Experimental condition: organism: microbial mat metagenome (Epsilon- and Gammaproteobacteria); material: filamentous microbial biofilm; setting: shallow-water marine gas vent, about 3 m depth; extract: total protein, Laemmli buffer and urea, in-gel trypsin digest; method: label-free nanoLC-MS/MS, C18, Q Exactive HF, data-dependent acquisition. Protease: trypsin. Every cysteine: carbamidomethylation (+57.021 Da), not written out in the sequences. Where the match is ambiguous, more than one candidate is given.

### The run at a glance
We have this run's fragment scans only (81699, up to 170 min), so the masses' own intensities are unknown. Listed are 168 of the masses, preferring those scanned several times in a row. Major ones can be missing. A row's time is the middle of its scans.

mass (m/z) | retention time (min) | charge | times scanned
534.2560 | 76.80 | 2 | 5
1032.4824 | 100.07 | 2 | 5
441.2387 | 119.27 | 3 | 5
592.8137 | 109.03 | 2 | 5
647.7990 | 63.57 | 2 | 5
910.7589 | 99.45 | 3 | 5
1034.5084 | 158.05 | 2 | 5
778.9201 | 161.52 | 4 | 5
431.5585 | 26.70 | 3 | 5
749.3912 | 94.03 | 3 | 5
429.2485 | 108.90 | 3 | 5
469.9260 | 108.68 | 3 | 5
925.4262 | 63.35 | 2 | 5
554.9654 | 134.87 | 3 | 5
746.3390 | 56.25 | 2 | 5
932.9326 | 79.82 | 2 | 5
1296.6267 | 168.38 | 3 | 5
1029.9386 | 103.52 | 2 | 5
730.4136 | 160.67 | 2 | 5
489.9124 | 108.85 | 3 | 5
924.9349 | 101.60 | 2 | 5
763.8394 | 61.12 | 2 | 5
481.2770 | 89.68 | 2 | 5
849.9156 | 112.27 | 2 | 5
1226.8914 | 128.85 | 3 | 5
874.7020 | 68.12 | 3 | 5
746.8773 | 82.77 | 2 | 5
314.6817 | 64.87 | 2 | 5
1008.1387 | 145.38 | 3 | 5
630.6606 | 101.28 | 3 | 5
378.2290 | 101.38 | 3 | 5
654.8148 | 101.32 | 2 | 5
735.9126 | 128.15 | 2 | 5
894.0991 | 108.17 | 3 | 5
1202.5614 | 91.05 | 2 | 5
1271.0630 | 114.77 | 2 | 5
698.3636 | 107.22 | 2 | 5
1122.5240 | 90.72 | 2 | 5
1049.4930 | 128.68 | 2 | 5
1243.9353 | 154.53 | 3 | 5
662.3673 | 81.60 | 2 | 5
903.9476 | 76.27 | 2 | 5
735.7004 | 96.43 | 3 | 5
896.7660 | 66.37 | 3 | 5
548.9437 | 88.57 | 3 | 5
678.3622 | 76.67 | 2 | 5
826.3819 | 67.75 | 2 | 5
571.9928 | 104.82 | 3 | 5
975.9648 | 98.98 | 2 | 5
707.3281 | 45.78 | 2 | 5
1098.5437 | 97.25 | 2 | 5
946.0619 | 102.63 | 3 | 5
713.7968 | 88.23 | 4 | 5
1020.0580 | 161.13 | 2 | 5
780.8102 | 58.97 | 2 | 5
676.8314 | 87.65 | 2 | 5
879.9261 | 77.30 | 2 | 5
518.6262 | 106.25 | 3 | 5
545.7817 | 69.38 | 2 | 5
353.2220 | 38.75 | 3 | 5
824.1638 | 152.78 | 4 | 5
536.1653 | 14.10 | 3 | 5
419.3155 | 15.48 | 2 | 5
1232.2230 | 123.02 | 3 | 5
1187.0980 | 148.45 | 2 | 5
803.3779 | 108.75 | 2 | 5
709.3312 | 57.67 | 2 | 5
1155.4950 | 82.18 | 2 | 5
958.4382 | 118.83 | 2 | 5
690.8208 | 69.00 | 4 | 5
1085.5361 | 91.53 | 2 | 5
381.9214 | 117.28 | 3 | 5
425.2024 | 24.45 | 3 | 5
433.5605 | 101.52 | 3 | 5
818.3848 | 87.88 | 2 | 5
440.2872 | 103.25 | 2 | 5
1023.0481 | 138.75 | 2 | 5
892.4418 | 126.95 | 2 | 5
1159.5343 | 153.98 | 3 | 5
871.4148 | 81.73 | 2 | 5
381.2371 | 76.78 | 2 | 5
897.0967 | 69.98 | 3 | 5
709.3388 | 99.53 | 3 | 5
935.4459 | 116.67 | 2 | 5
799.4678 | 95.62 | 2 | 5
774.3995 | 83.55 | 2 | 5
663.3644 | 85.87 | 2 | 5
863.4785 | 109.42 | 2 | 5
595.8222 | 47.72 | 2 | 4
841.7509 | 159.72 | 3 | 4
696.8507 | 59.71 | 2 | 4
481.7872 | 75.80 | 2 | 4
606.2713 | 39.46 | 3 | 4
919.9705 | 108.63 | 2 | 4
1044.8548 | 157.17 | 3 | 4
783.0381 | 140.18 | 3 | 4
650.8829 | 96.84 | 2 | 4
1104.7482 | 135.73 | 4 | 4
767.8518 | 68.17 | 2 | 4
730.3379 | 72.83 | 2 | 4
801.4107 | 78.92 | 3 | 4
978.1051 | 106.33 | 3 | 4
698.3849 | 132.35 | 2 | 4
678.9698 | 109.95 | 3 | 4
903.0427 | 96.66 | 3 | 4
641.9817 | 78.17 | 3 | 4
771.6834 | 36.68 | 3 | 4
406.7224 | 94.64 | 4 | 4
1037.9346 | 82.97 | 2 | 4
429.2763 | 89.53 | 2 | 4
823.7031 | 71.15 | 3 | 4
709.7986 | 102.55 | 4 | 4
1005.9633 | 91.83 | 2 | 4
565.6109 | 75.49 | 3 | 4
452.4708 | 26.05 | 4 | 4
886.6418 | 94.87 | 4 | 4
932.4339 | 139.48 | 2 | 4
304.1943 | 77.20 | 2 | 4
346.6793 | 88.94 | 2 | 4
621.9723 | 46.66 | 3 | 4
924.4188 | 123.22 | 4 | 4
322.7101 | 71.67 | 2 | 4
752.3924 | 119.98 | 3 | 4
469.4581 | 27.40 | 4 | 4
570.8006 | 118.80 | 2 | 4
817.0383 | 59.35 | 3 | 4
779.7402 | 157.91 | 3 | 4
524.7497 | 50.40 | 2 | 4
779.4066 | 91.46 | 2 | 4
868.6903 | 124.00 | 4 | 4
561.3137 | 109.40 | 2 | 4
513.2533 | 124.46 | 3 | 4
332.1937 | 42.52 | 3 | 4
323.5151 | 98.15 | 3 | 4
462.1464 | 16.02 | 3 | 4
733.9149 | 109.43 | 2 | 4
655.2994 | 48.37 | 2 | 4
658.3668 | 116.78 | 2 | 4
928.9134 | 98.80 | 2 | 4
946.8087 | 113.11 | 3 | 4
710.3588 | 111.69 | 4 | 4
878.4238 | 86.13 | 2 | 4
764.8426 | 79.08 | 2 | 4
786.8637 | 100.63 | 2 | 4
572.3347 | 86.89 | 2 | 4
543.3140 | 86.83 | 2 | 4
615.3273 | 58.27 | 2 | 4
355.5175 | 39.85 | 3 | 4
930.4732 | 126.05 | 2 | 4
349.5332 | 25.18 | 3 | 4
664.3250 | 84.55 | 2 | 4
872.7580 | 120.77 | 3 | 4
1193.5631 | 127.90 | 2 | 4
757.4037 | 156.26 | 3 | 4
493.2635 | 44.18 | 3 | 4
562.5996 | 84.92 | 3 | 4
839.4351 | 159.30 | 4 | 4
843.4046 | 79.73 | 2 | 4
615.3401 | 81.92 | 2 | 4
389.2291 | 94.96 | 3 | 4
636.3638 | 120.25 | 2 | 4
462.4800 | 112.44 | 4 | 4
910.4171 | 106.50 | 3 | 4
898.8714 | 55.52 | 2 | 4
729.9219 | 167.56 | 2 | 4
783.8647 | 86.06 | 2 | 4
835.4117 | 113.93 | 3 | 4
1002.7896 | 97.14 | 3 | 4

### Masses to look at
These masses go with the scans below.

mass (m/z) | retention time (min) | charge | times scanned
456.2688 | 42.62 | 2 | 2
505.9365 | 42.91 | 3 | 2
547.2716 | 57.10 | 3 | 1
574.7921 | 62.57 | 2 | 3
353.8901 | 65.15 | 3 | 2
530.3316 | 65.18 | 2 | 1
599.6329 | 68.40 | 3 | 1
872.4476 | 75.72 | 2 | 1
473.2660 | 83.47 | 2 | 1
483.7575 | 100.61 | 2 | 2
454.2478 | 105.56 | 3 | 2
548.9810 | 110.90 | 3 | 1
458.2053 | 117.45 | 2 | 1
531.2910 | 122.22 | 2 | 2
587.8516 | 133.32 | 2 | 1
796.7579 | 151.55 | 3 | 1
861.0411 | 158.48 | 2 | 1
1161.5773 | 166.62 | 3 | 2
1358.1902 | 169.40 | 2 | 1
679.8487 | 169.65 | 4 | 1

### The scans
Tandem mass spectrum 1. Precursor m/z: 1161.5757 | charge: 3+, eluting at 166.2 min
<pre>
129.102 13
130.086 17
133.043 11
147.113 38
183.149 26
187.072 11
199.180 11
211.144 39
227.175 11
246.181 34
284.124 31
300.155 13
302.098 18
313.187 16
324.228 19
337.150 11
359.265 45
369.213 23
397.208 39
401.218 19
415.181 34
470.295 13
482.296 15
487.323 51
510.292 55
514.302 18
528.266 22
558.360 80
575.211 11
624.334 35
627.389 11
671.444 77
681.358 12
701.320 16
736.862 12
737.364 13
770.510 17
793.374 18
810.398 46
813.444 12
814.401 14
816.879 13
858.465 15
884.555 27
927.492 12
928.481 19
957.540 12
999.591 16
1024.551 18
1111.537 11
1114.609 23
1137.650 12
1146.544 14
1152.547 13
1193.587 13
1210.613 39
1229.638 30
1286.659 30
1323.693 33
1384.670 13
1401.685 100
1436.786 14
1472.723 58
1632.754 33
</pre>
Peak identities:
147.113: y1 +K
246.181: y2 +V
1401.685: y26++
187.072: b2 +GE
284.124: b3 +P
397.208: b4 +L
510.292: b5 +I
681.358: b7 +GN
810.398: b8 +E
1111.537: b11 +PFG
1210.613: b12 +V
1323.693: b13 +I
1436.786: b14 +L
129.102: y1-H2O
130.086: y1-NH3
793.374: b8-NH3
1193.587: b12-NH3
369.213: a4
482.296: a5
300.155: internal-LAD
302.098: internal-ADD
313.187: internal-LAQ
324.228: internal-PLI
401.218: internal-PFGV
415.181: internal-LADD
514.302: internal-PFGVI
624.334: internal-PLIGNE
627.389: internal-PFGVIL
133.043: Imm-C(cam)
Candidate sequences:
1. GEPLIGNEPFGVILADDLCVNGNADNVLAQMVK [0.90]

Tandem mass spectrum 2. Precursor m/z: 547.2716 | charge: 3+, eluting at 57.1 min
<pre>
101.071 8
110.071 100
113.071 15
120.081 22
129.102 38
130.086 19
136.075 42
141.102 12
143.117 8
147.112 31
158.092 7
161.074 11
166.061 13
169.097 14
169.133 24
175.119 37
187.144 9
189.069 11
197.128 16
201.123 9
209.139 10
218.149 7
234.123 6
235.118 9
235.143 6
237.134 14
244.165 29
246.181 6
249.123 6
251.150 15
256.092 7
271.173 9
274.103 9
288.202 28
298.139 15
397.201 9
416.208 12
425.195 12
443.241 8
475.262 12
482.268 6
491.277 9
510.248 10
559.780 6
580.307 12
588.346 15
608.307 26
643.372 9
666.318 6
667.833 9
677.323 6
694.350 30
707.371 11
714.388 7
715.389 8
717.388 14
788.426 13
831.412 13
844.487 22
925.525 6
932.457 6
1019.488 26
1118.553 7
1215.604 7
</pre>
Peak identities:
175.119: y1 +R
288.202: y2 +L
580.307: y4 +YE
694.350: y5 +N
831.412: y6 +H
416.208: y6++
932.457: y7 +T
1019.488: y8 +S
510.248: y8++
1118.553: y9 +V
559.780: y9++
1215.604: y10 +P
608.307: y10++
189.069: b2 +GM
425.195: b4 +VH
158.092: y1-NH3
271.173: y2-NH3
677.323: y5-NH3
667.833: y11-H2O++
161.074: a2
397.201: a4
169.133: internal-PV-CO
197.128: internal-PV
209.139: internal-VH-CO
235.118: internal-HP
237.134: internal-VH
110.071: Imm-H
136.075: Imm-Y
Candidate sequences:
1. GMVHPVSTHNYELR [0.99]

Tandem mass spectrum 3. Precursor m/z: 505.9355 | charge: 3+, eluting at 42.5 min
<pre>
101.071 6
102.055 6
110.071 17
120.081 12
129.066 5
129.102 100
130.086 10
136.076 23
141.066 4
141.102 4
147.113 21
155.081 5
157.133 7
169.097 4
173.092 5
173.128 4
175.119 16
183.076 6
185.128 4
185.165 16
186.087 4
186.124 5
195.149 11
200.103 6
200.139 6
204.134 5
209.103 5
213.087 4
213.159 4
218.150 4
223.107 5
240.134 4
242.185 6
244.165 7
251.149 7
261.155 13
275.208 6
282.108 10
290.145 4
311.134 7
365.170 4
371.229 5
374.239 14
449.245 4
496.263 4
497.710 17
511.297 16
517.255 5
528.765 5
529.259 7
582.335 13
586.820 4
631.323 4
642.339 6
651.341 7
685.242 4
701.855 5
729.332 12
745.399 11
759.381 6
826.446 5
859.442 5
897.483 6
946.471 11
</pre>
Peak identities:
147.113: y1 +K
204.134: y2 +G
261.155: y3 +G
374.239: y4 +L
511.297: y5 +H
582.335: y6 +A
745.399: y7 +Y
859.442: y8 +N
946.471: y9 +S
701.855: y13++
242.185: b2 +LK
371.229: b3 +E
129.102: y1-H2O
130.086: y1-NH3
186.124: y2-H2O
528.765: y10-H2O++
529.259: y10-NH3++
101.071: Imm-Q
102.055: Imm-E
110.071: Imm-H
136.076: Imm-Y
Candidate sequences:
1. LKEAQSNYAHLGGK [0.99]

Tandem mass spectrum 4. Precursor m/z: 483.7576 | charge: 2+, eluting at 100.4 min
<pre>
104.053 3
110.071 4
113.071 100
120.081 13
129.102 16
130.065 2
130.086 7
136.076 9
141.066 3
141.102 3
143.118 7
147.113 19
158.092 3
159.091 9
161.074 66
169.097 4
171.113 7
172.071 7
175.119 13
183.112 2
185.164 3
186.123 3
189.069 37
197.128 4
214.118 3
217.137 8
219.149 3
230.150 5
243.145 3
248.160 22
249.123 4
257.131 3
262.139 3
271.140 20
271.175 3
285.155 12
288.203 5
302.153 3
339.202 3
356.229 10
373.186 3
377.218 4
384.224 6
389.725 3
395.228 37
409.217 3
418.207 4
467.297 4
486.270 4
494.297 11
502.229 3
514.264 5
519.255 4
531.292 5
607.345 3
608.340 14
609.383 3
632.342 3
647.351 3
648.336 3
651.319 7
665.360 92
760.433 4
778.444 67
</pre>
Peak identities:
147.113: y1 +K
248.160: y2 +T
395.228: y3 +F
494.297: y4 +V
608.340: y5 +N
665.360: y6 +G
778.444: y7 +L
389.725: y7++
189.069: b2 +GM
302.153: b3 +L
129.102: y1-H2O
130.086: y1-NH3
230.150: y2-H2O
377.218: y3-H2O
647.351: y6-H2O
648.336: y6-NH3
760.433: y7-H2O
161.074: a2
143.118: internal-LG-CO
171.113: internal-LG
172.071: internal-GN
186.123: internal-NV-CO
214.118: internal-NV
249.123: internal-FT
271.140: internal-GNV
285.155: internal-LGN
384.224: internal-LGNV
418.207: internal-GNVF
104.053: Imm-M
120.081: Imm-F
Candidate sequences:
1. GMLGNVFTK [0.99]

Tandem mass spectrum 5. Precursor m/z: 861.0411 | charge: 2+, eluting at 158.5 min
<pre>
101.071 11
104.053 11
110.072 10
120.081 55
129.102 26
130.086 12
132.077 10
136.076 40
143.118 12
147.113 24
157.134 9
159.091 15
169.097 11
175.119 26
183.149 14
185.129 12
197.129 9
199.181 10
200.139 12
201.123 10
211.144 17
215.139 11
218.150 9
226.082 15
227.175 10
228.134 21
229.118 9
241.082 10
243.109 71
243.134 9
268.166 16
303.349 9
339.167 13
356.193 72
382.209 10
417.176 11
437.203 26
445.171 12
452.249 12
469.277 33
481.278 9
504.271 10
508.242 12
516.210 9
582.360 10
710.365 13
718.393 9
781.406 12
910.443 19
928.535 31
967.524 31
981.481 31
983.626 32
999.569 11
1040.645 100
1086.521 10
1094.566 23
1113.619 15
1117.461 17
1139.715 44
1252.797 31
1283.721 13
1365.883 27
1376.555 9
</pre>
Peak identities:
175.119: y1 +R
983.626: y9
1040.645: y10 +G
1139.715: y11 +V
1252.797: y12 +L
1365.883: y13 +L
243.109: b2 +NQ
356.193: b3 +I
469.277: b4 +L
582.360: b5 +L
226.082: b2-NH3
339.167: b3-NH3
452.249: b4-NH3
101.071: Imm-Q
Candidate sequences:
1. NQILLVGPTTLLIGLR [0.90]

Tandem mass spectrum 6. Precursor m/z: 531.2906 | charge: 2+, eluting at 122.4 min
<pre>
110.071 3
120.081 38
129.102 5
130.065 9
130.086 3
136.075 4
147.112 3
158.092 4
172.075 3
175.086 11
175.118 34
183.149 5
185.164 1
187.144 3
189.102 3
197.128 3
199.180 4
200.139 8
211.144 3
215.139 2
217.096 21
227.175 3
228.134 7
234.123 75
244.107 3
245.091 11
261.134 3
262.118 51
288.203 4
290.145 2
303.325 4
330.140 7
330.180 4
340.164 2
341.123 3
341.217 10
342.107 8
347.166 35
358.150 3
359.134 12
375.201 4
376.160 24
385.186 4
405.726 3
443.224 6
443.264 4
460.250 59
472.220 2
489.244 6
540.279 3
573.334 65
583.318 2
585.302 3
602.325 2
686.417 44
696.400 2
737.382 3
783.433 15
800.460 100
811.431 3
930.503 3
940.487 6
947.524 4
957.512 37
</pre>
Peak identities:
175.118: y1 +R
290.145: y2 +D
347.166: y3 +G
460.250: y4 +I
573.334: y5 +L
686.417: y6 +L
800.460: y7 +N
947.524: y8 +F
262.118: b2 +NF
376.160: b3 +N
489.244: b4 +L
602.325: b5 +L
158.092: y1-NH3
330.140: y3-NH3
443.224: y4-NH3
783.433: y7-NH3
930.503: y8-NH3
244.107: b2-H2O
245.091: b2-NH3
358.150: b3-H2O
359.134: b3-NH3
472.220: b4-NH3
585.302: b5-NH3
234.123: a2
199.180: internal-LL-CO
200.139: internal-NL-CO
227.175: internal-LL
228.134: internal-NL
341.217: internal-NLL
375.201: internal-FNL
120.081: Imm-F
Candidate sequences:
1. NFNLLIGDR [0.99]

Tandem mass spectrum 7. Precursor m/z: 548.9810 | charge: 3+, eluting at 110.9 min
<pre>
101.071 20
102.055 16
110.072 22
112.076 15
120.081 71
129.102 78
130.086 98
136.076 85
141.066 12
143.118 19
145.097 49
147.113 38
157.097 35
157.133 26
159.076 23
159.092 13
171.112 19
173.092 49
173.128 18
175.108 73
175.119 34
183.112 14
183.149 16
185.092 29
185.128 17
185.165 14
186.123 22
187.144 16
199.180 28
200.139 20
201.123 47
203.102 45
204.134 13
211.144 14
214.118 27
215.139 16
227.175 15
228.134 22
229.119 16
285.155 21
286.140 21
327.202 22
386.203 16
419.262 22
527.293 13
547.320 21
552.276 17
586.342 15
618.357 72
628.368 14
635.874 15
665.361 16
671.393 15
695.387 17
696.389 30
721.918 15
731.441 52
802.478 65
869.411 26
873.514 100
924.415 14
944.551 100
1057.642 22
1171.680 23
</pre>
Peak identities:
147.113: y1 +K
419.262: y4 +SGK
547.320: y5 +Q
618.357: y6 +A
731.441: y7 +L
802.478: y8 +A
873.514: y9 +A
944.551: y10 +A
1057.642: y11 +L
1171.680: y12 +N
586.342: y12++
635.874: y13++ +V
671.393: y14++ +A
721.918: y15++ +T
203.102: b2 +TT
129.102: y1-H2O
130.086: y1-NH3
185.092: b2-H2O
286.140: b3-H2O
175.108: a2
143.118: internal-AV-CO
145.097: internal-TA-CO
157.133: internal-LA-CO
171.112: internal-AV
173.092: internal-TA
185.128: internal-LA
186.123: internal-GK
200.139: internal-NL-CO
214.118: internal-VN
228.134: internal-NL
285.155: internal-AVN
327.202: internal-VNL
386.203: internal-TAVN
101.071: Imm-Q
Candidate sequences:
1. TTTAVNLAAALAQSGKK [0.99]

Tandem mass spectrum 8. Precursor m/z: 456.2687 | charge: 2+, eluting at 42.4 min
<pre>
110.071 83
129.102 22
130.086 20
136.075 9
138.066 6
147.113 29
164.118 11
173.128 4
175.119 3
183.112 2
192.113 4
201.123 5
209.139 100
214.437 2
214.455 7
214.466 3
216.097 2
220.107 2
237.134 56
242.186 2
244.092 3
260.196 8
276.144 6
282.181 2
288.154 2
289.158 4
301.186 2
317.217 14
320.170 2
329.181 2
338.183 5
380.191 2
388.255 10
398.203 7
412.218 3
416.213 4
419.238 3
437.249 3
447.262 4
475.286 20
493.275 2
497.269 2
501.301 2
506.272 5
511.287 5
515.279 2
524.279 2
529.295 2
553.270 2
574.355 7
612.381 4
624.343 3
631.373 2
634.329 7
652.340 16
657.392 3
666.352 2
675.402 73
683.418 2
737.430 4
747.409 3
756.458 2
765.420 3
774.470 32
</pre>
Peak identities:
147.113: y1 +K
260.196: y2 +L
574.355: y5 +AN[Deamidated]K
675.402: y6 +T
774.470: y7 +V
237.134: b2 +HV
338.183: b3 +T
652.340: b6 +AN[Deamidated]K
765.420: b7 +L
129.102: y1-H2O
130.086: y1-NH3
242.186: y2-H2O
657.392: y6-H2O
756.458: y7-H2O
320.170: b3-H2O
634.329: b6-H2O
747.409: b7-H2O
209.139: a2
624.343: a6
737.430: a7
447.262: precursor-H2O++
173.128: internal-VT-CO
183.112: internal-VT-H2O
201.123: internal-VT
416.213: internal-TAN[Deamidated]K
110.071: Imm-H
Candidate sequences:
1. HVTAN[Deamidated]KLK [0.90]

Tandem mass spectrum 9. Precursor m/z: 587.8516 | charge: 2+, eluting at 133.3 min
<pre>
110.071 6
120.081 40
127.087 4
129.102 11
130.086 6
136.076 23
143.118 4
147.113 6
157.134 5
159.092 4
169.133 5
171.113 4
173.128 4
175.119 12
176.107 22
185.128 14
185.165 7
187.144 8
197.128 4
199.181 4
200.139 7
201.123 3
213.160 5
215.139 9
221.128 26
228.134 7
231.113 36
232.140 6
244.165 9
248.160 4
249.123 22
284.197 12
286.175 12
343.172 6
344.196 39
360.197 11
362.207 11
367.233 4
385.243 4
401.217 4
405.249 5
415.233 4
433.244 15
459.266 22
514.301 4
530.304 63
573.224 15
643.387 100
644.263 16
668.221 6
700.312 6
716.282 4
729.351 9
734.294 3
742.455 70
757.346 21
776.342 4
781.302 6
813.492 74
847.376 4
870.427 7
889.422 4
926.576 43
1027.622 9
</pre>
Peak identities:
175.119: y1 +R
232.140: y2 +G
360.197: y3 +Q
459.266: y4 +V
530.304: y5 +A
643.387: y6 +L
742.455: y7 +V
813.492: y8 +A
926.576: y9 +L
1027.622: y10 +T
249.123: b2 +FT
362.207: b3 +L
433.244: b4 +A
343.172: y3-NH3
231.113: b2-H2O
344.196: b3-H2O
415.233: b4-H2O
514.301: b5-H2O
221.128: a2
405.249: a4
143.118: internal-AV-CO
157.134: internal-LA-CO
171.113: internal-AV
185.128: internal-LA
185.165: internal-VL-CO
187.144: internal-TL-CO
197.128: internal-TL-H2O
200.139: internal-VQ-CO
213.160: internal-VL
215.139: internal-TL
228.134: internal-VQ
284.197: internal-LAV
286.175: internal-TLA
385.243: internal-TLAV
120.081: Imm-F
Candidate sequences:
1. FTLAVLAVQGR [0.99]

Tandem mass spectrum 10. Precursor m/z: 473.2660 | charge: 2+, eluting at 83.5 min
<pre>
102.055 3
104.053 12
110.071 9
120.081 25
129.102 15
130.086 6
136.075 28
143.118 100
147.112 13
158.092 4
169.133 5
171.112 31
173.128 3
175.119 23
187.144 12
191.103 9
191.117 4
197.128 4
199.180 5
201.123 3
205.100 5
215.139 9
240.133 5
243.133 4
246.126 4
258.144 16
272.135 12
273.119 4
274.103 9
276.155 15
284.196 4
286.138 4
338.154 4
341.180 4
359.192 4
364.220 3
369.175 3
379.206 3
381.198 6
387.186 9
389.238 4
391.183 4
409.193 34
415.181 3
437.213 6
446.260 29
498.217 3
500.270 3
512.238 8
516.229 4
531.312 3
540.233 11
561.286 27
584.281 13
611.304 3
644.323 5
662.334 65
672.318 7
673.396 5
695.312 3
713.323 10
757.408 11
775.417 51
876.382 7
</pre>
Peak identities:
147.112: y1 +K
276.155: y2 +E
389.238: y3 +L
446.260: y4 +G
561.286: y5 +D
662.334: y6 +T
775.417: y7 +L
171.112: b2 +GL
284.196: b3 +L
500.270: b5 +TD
129.102: y1-H2O
130.086: y1-NH3
258.144: y2-H2O
644.323: y6-H2O
757.408: y7-H2O
379.206: y7-H2O++
143.118: a2
187.144: internal-LT-CO
197.128: internal-LT-H2O
215.139: internal-LT
243.133: internal-LE
274.103: internal-TDG
286.138: internal-DGL
387.186: internal-LTDG
415.181: internal-DGLE
102.055: Imm-E
Candidate sequences:
1. GLLTDGLEK [0.99]

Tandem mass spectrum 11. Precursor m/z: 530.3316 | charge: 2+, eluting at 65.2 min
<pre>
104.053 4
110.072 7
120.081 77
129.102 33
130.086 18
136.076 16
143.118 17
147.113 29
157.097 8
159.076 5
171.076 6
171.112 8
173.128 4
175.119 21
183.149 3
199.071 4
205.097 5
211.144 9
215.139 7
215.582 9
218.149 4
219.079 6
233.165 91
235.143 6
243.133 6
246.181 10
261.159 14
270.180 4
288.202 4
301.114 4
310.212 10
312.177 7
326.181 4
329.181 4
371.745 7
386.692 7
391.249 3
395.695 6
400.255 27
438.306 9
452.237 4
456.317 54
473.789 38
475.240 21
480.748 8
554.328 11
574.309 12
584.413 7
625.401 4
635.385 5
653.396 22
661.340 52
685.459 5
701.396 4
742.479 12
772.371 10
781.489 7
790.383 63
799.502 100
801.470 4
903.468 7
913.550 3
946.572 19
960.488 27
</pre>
Peak identities:
147.113: y1 +K
246.181: y2 +V
456.317: y4 +PL
584.413: y5 +K
685.459: y6 +T
742.479: y7 +G
371.745: y7++
799.502: y8 +G
400.255: y8++
946.572: y9 +F
473.789: y9++
261.159: b2 +LF
701.396: b7
913.550: b9 +LV
129.102: y1-H2O
130.086: y1-NH3
438.306: y4-H2O
781.489: y8-H2O
391.249: y8-H2O++
233.165: a2
159.076: internal-GT
183.149: internal-PL-CO
205.097: internal-FG
211.144: internal-PL
310.212: internal-PLV
120.081: Imm-F
Candidate sequences:
1. LFGGTKPLVK [0.99]

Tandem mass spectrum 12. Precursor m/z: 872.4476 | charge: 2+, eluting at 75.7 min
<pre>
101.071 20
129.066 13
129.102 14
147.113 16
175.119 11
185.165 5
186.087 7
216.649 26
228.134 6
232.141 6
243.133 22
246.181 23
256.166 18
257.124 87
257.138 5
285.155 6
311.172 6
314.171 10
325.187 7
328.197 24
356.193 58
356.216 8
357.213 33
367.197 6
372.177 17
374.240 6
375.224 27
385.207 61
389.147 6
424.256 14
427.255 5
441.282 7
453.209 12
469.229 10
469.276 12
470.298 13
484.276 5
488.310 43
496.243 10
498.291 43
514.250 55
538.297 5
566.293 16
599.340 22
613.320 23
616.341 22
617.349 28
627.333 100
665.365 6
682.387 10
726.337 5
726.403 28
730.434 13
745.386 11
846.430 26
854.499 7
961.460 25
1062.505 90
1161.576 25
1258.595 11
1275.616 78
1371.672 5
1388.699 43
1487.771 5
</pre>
Peak identities: no ion series assigned
Candidate sequences: unknown

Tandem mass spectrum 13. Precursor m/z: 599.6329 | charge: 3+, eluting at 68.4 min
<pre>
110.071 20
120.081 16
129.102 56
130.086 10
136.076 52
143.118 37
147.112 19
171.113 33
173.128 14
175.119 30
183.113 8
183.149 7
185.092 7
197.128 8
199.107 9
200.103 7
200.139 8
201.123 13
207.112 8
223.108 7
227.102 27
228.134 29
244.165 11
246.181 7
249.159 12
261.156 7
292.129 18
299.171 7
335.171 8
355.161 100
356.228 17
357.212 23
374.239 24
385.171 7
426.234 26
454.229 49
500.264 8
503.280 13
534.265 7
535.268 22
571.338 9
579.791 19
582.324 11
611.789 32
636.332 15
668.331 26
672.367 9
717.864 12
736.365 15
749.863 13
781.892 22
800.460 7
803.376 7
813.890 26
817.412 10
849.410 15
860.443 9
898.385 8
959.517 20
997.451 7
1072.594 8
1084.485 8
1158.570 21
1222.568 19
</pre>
Peak identities:
175.119: y1 +R
736.365: y6
1222.568: y11
611.789: y11++
668.331: y12++ +L
749.863: y13++ +Y
813.890: y15++ +GA
849.410: y16++ +A
171.113: b2 +VA
228.134: b3 +G
299.171: b4 +A
672.367: y6-CH4SO
800.460: y7-CH4SO
1158.570: y11-CH4SO
579.791: y11-CH4SO++
636.332: y12-CH4SO++
717.864: y13-CH4SO++
781.892: y15-CH4SO++
817.412: y16-CH4SO++
803.376: b16-NH3++
143.118: a2
200.139: a3
200.103: internal-AGA
292.129: internal-GAY
136.076: Imm-Y
Candidate sequences:
1. VAGAYLGGDEKAEM[Oxidation]LTR [0.99]

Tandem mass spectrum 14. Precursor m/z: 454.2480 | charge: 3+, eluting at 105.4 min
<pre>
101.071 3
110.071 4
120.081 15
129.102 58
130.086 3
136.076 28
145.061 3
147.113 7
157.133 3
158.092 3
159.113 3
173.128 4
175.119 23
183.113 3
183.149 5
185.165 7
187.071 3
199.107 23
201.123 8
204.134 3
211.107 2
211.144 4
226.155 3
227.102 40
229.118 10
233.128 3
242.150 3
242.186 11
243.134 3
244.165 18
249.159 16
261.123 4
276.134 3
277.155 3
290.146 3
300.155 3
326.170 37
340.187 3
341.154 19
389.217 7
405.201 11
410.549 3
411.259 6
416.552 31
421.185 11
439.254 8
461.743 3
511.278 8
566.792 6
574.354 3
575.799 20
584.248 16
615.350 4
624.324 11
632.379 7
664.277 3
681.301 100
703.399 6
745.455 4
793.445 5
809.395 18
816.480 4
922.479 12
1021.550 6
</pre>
Peak identities:
175.119: y1 +R
290.146: y2 +D
389.217: y3 +V
793.445: y6 +TRF
922.479: y7 +E
461.743: y7++
1021.550: y8 +V
511.278: y8++
575.799: y9++ +E
624.324: y10++ +P
416.552: y10+++
211.144: b2 +IP
340.187: b3 +E
439.254: b4 +V
158.092: y1-NH3
566.792: y9-H2O++
183.149: a2
411.259: a4
120.081: Imm-F
Candidate sequences:
1. IPEVETRFVDR [0.90]

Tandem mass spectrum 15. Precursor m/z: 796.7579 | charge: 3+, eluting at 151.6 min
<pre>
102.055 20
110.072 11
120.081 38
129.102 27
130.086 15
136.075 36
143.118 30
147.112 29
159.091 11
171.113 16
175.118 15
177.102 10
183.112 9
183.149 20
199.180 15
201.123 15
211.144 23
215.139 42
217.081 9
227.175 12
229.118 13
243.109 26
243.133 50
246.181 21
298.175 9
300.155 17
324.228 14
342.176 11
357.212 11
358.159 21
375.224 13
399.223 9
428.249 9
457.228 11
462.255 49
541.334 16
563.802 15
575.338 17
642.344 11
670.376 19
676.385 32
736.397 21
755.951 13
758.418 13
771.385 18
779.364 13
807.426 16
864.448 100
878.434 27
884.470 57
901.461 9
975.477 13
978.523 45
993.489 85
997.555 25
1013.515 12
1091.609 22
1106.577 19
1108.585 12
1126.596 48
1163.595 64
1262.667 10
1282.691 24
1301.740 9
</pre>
Peak identities:
147.112: y1 +K
246.181: y2 +V
375.224: y3 +E
462.255: y4 +S
575.338: y5 +I
676.385: y6 +T
807.426: y7 +M
864.448: y8 +G
993.489: y9 +E
1106.577: y10 +I
1163.595: y11 +G
1262.667: y12 +V
243.133: b2 +LE
358.159: b3 +D
457.228: b4 +V
771.385: b7 +KDA
884.470: b8 +L
997.555: b9 +I
1126.596: b10 +E
563.802: b10++
1282.691: b12 +VG
129.102: y1-H2O
130.086: y1-NH3
357.212: y3-H2O
975.477: y9-H2O
1108.585: b10-H2O
215.139: a2
143.118: internal-GI-CO
171.113: internal-GI
183.112: internal-IS-H2O
199.180: internal-LI-CO
201.123: internal-IS
217.081: internal-SE
227.175: internal-LI
229.118: internal-EV
300.155: internal-DAL
399.223: internal-IEVG
428.249: internal-KDAL
102.055: Imm-E
Candidate sequences:
1. LEDVKDALIEVGIEGMTISEVK [0.99]

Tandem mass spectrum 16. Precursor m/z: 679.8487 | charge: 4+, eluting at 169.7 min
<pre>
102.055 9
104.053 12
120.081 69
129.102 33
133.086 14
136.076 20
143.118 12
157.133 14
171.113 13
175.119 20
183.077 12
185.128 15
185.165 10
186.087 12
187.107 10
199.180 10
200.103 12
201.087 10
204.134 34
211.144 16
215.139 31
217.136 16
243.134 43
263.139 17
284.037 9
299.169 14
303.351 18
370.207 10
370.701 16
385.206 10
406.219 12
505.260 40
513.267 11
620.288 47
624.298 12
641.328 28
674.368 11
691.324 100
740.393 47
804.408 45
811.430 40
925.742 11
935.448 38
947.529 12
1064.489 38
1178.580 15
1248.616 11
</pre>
Peak identities:
204.134: y2 +GK
505.260: y5 +ATE
620.288: y6 +D
691.324: y7 +A
804.408: y8 +I
935.448: y9 +M
1064.489: y10 +E
1248.616: y12 +AL
243.134: b2 +LE
129.102: y1-H2O
187.107: y2-NH3
624.298: b6-H2O
215.139: a2
143.118: internal-VA-CO
157.133: internal-AL-CO
171.113: internal-VA
183.077: internal-EA-H2O
185.128: internal-AL
186.087: internal-AN
200.103: internal-AQ
201.087: internal-EA
299.169: internal-AQV
370.207: internal-AQVA
102.055: Imm-E
104.053: Imm-M
Candidate sequences:
1. LEAEAQVALANASAQALEMIADATEGK at M+1 [0.85]

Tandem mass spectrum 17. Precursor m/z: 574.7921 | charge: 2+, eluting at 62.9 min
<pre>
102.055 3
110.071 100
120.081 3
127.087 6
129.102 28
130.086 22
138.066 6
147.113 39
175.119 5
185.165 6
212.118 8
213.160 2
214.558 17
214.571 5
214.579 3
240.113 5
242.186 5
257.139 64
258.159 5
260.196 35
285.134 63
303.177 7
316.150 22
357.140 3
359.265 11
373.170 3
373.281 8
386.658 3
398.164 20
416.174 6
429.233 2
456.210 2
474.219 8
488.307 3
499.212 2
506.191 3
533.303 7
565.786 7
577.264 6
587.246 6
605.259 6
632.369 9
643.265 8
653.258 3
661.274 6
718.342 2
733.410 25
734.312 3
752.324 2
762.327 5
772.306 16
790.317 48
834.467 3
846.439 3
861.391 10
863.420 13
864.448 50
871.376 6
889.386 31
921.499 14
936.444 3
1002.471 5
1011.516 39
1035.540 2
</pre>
Peak identities:
147.113: y1 +K
260.196: y2 +L
359.265: y3 +V
488.307: y4 +E
733.410: y7 +TGS
864.448: y8 +M
1011.516: y9 +F
285.134: b2 +HF
416.174: b3 +M
661.274: b6 +TGS
790.317: b7 +E
889.386: b8 +V
1002.471: b9 +L
129.102: y1-H2O
130.086: y1-NH3
242.186: y2-H2O
846.439: y8-H2O
398.164: b3-H2O
499.212: b4-H2O
643.265: b6-H2O
772.306: b7-H2O
386.658: b7-H2O++
871.376: b8-H2O
257.139: a2
762.327: a7
861.391: a8
565.786: precursor-H2O++
185.165: internal-VL-CO
213.160: internal-VL
316.150: internal-SEV
373.170: internal-GSEV
429.233: internal-SEVL
102.055: Imm-E
110.071: Imm-H
120.081: Imm-F
Candidate sequences:
1. HFMTGSEVLK [0.99]

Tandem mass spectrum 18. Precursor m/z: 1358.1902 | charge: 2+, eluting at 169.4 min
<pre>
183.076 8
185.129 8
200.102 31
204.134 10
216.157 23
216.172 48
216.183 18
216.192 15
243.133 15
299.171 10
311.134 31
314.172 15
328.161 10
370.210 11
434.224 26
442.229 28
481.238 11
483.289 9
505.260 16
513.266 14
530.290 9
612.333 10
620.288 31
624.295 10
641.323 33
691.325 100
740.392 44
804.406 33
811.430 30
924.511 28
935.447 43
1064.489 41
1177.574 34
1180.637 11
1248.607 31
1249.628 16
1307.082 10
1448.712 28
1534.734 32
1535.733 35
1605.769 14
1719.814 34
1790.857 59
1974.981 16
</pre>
Peak identities:
204.134: y2 +GK
434.224: y4 +TE
505.260: y5 +A
620.288: y6 +D
691.325: y7 +A
804.406: y8 +I
935.447: y9 +M
1064.489: y10 +E
1177.574: y11 +L
1248.607: y12 +A
1534.734: y15 +SAQ
1605.769: y16 +A
1719.814: y17 +N
1790.857: y18 +A
1974.981: y20 +AL
243.133: b2 +LE
314.172: b3 +A
624.295: b6-H2O
185.129: internal-AL
200.102: internal-AQ
299.171: internal-AQV
370.210: internal-AQVA
442.229: internal-QALE
1535.733: y15 isotope
Candidate sequences:
1. LEAEAQVALANASAQALEMIADATEGK [0.90]

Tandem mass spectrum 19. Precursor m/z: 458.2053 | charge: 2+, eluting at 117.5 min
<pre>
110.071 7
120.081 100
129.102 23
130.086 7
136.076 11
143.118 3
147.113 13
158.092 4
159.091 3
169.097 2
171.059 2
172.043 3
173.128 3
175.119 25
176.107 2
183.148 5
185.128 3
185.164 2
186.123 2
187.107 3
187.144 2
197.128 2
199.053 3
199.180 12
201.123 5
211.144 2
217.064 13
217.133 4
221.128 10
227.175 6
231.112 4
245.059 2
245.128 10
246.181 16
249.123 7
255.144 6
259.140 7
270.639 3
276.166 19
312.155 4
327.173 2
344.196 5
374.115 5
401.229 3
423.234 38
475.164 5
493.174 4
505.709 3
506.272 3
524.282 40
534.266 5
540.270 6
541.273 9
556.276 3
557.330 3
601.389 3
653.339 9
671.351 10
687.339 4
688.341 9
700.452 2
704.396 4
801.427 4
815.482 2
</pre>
Peak identities: no ion series assigned
Candidate sequences: unknown

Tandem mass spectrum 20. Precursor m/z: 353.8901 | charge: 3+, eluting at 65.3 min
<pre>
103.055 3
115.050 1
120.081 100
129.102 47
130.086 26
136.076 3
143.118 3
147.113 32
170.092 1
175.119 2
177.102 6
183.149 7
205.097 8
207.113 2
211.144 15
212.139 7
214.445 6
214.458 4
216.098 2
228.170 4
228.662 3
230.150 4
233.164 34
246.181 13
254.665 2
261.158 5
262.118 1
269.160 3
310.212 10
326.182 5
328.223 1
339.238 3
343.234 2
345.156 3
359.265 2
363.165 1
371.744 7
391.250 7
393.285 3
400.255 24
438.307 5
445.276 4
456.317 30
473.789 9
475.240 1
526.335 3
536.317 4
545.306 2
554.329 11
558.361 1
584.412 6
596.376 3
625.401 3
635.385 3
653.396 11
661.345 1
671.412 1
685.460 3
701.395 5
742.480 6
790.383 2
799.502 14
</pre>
Same neutral mass as scan 11, at another charge and at about the same time. Recurring here: that scan's y4, y5, y6, y7, y7++, y8, y8++ and y9++.
Peak identities:
147.113: y1 +K
246.181: y2 +V
359.265: y3 +L
456.317: y4 +P
228.662: y4++
584.412: y5 +K
685.460: y6 +T
343.234: y6++
742.480: y7 +G
371.744: y7++
799.502: y8 +G
400.255: y8++
473.789: y9++ +F
261.158: b2 +LF
701.395: b7
129.102: y1-H2O
130.086: y1-NH3
228.170: y2-H2O
438.307: y4-H2O
391.250: y8-H2O++
233.164: a2
115.050: internal-GG
177.102: internal-FG-CO
183.149: internal-PL-CO
205.097: internal-FG
211.144: internal-PL
212.139: internal-TK-H2O
216.098: internal-GGT
230.150: internal-TK
262.118: internal-FGG
310.212: internal-PLV
339.238: internal-KPL
363.165: internal-FGGT
120.081: Imm-F
Candidate sequences:
1. LFGGTKPLVK [0.99]

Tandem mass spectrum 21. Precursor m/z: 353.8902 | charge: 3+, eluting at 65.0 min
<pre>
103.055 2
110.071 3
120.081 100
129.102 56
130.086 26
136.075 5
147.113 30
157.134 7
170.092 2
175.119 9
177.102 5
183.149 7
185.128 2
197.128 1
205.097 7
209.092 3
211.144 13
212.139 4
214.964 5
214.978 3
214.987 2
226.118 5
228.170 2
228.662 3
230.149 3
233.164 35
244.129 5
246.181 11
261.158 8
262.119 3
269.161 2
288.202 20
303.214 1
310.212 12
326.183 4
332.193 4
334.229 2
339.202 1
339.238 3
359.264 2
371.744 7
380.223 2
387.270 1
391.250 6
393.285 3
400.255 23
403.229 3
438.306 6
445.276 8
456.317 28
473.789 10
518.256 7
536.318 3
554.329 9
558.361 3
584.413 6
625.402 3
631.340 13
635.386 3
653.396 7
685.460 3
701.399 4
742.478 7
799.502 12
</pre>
The same neutral mass as scan 11, at another charge and at about the same time. Shared peaks include that scan's y4, y5, y6, y7, y7++, y8, y8++ and y9++.
Peak identities:
147.113: y1 +K
246.181: y2 +V
359.264: y3 +L
456.317: y4 +P
228.662: y4++
584.413: y5 +K
685.460: y6 +T
742.478: y7 +G
371.744: y7++
799.502: y8 +G
400.255: y8++
473.789: y9++ +F
261.158: b2 +LF
701.399: b7
129.102: y1-H2O
130.086: y1-NH3
228.170: y2-H2O
438.306: y4-H2O
334.229: y6-H2O++
391.250: y8-H2O++
233.164: a2
177.102: internal-FG-CO
183.149: internal-PL-CO
205.097: internal-FG
211.144: internal-PL
212.139: internal-TK-H2O
230.149: internal-TK
262.119: internal-FGG
310.212: internal-PLV
339.238: internal-KPL
120.081: Imm-F
Candidate sequences:
1. LFGGTKPLVK [0.99]

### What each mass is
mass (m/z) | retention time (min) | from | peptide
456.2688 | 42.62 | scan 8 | HVTAN[Deamidated]KLK
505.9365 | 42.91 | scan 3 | LKEAQSNYAHLGGK
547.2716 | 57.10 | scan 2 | GMVHPVSTHNYELR
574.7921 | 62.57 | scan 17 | HFMTGSEVLK
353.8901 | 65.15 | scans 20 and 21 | LFGGTKPLVK
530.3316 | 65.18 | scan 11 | LFGGTKPLVK
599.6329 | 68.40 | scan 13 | VAGAYLGGDEKAEM[Oxidation]LTR
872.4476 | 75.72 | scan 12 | unlabelled
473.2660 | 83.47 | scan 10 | GLLTDGLEK
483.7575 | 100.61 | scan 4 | GMLGNVFTK
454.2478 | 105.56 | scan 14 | IPEVETRFVDR
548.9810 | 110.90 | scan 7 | TTTAVNLAAALAQSGKK
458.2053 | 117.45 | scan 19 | unlabelled
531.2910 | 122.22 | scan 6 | NFNLLIGDR
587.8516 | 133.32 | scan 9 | FTLAVLAVQGR
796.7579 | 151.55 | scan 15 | LEDVKDALIEVGIEGMTISEVK
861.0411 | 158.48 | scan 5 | NQILLVGPTTLLIGLR
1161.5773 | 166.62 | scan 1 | GEPLIGNEPFGVILADDLCVNGNADNVLAQMVK
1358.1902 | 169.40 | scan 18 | LEAEAQVALANASAQALEMIADATEGK
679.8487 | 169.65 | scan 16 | LEAEAQVALANASAQALEMIADATEGK at M+1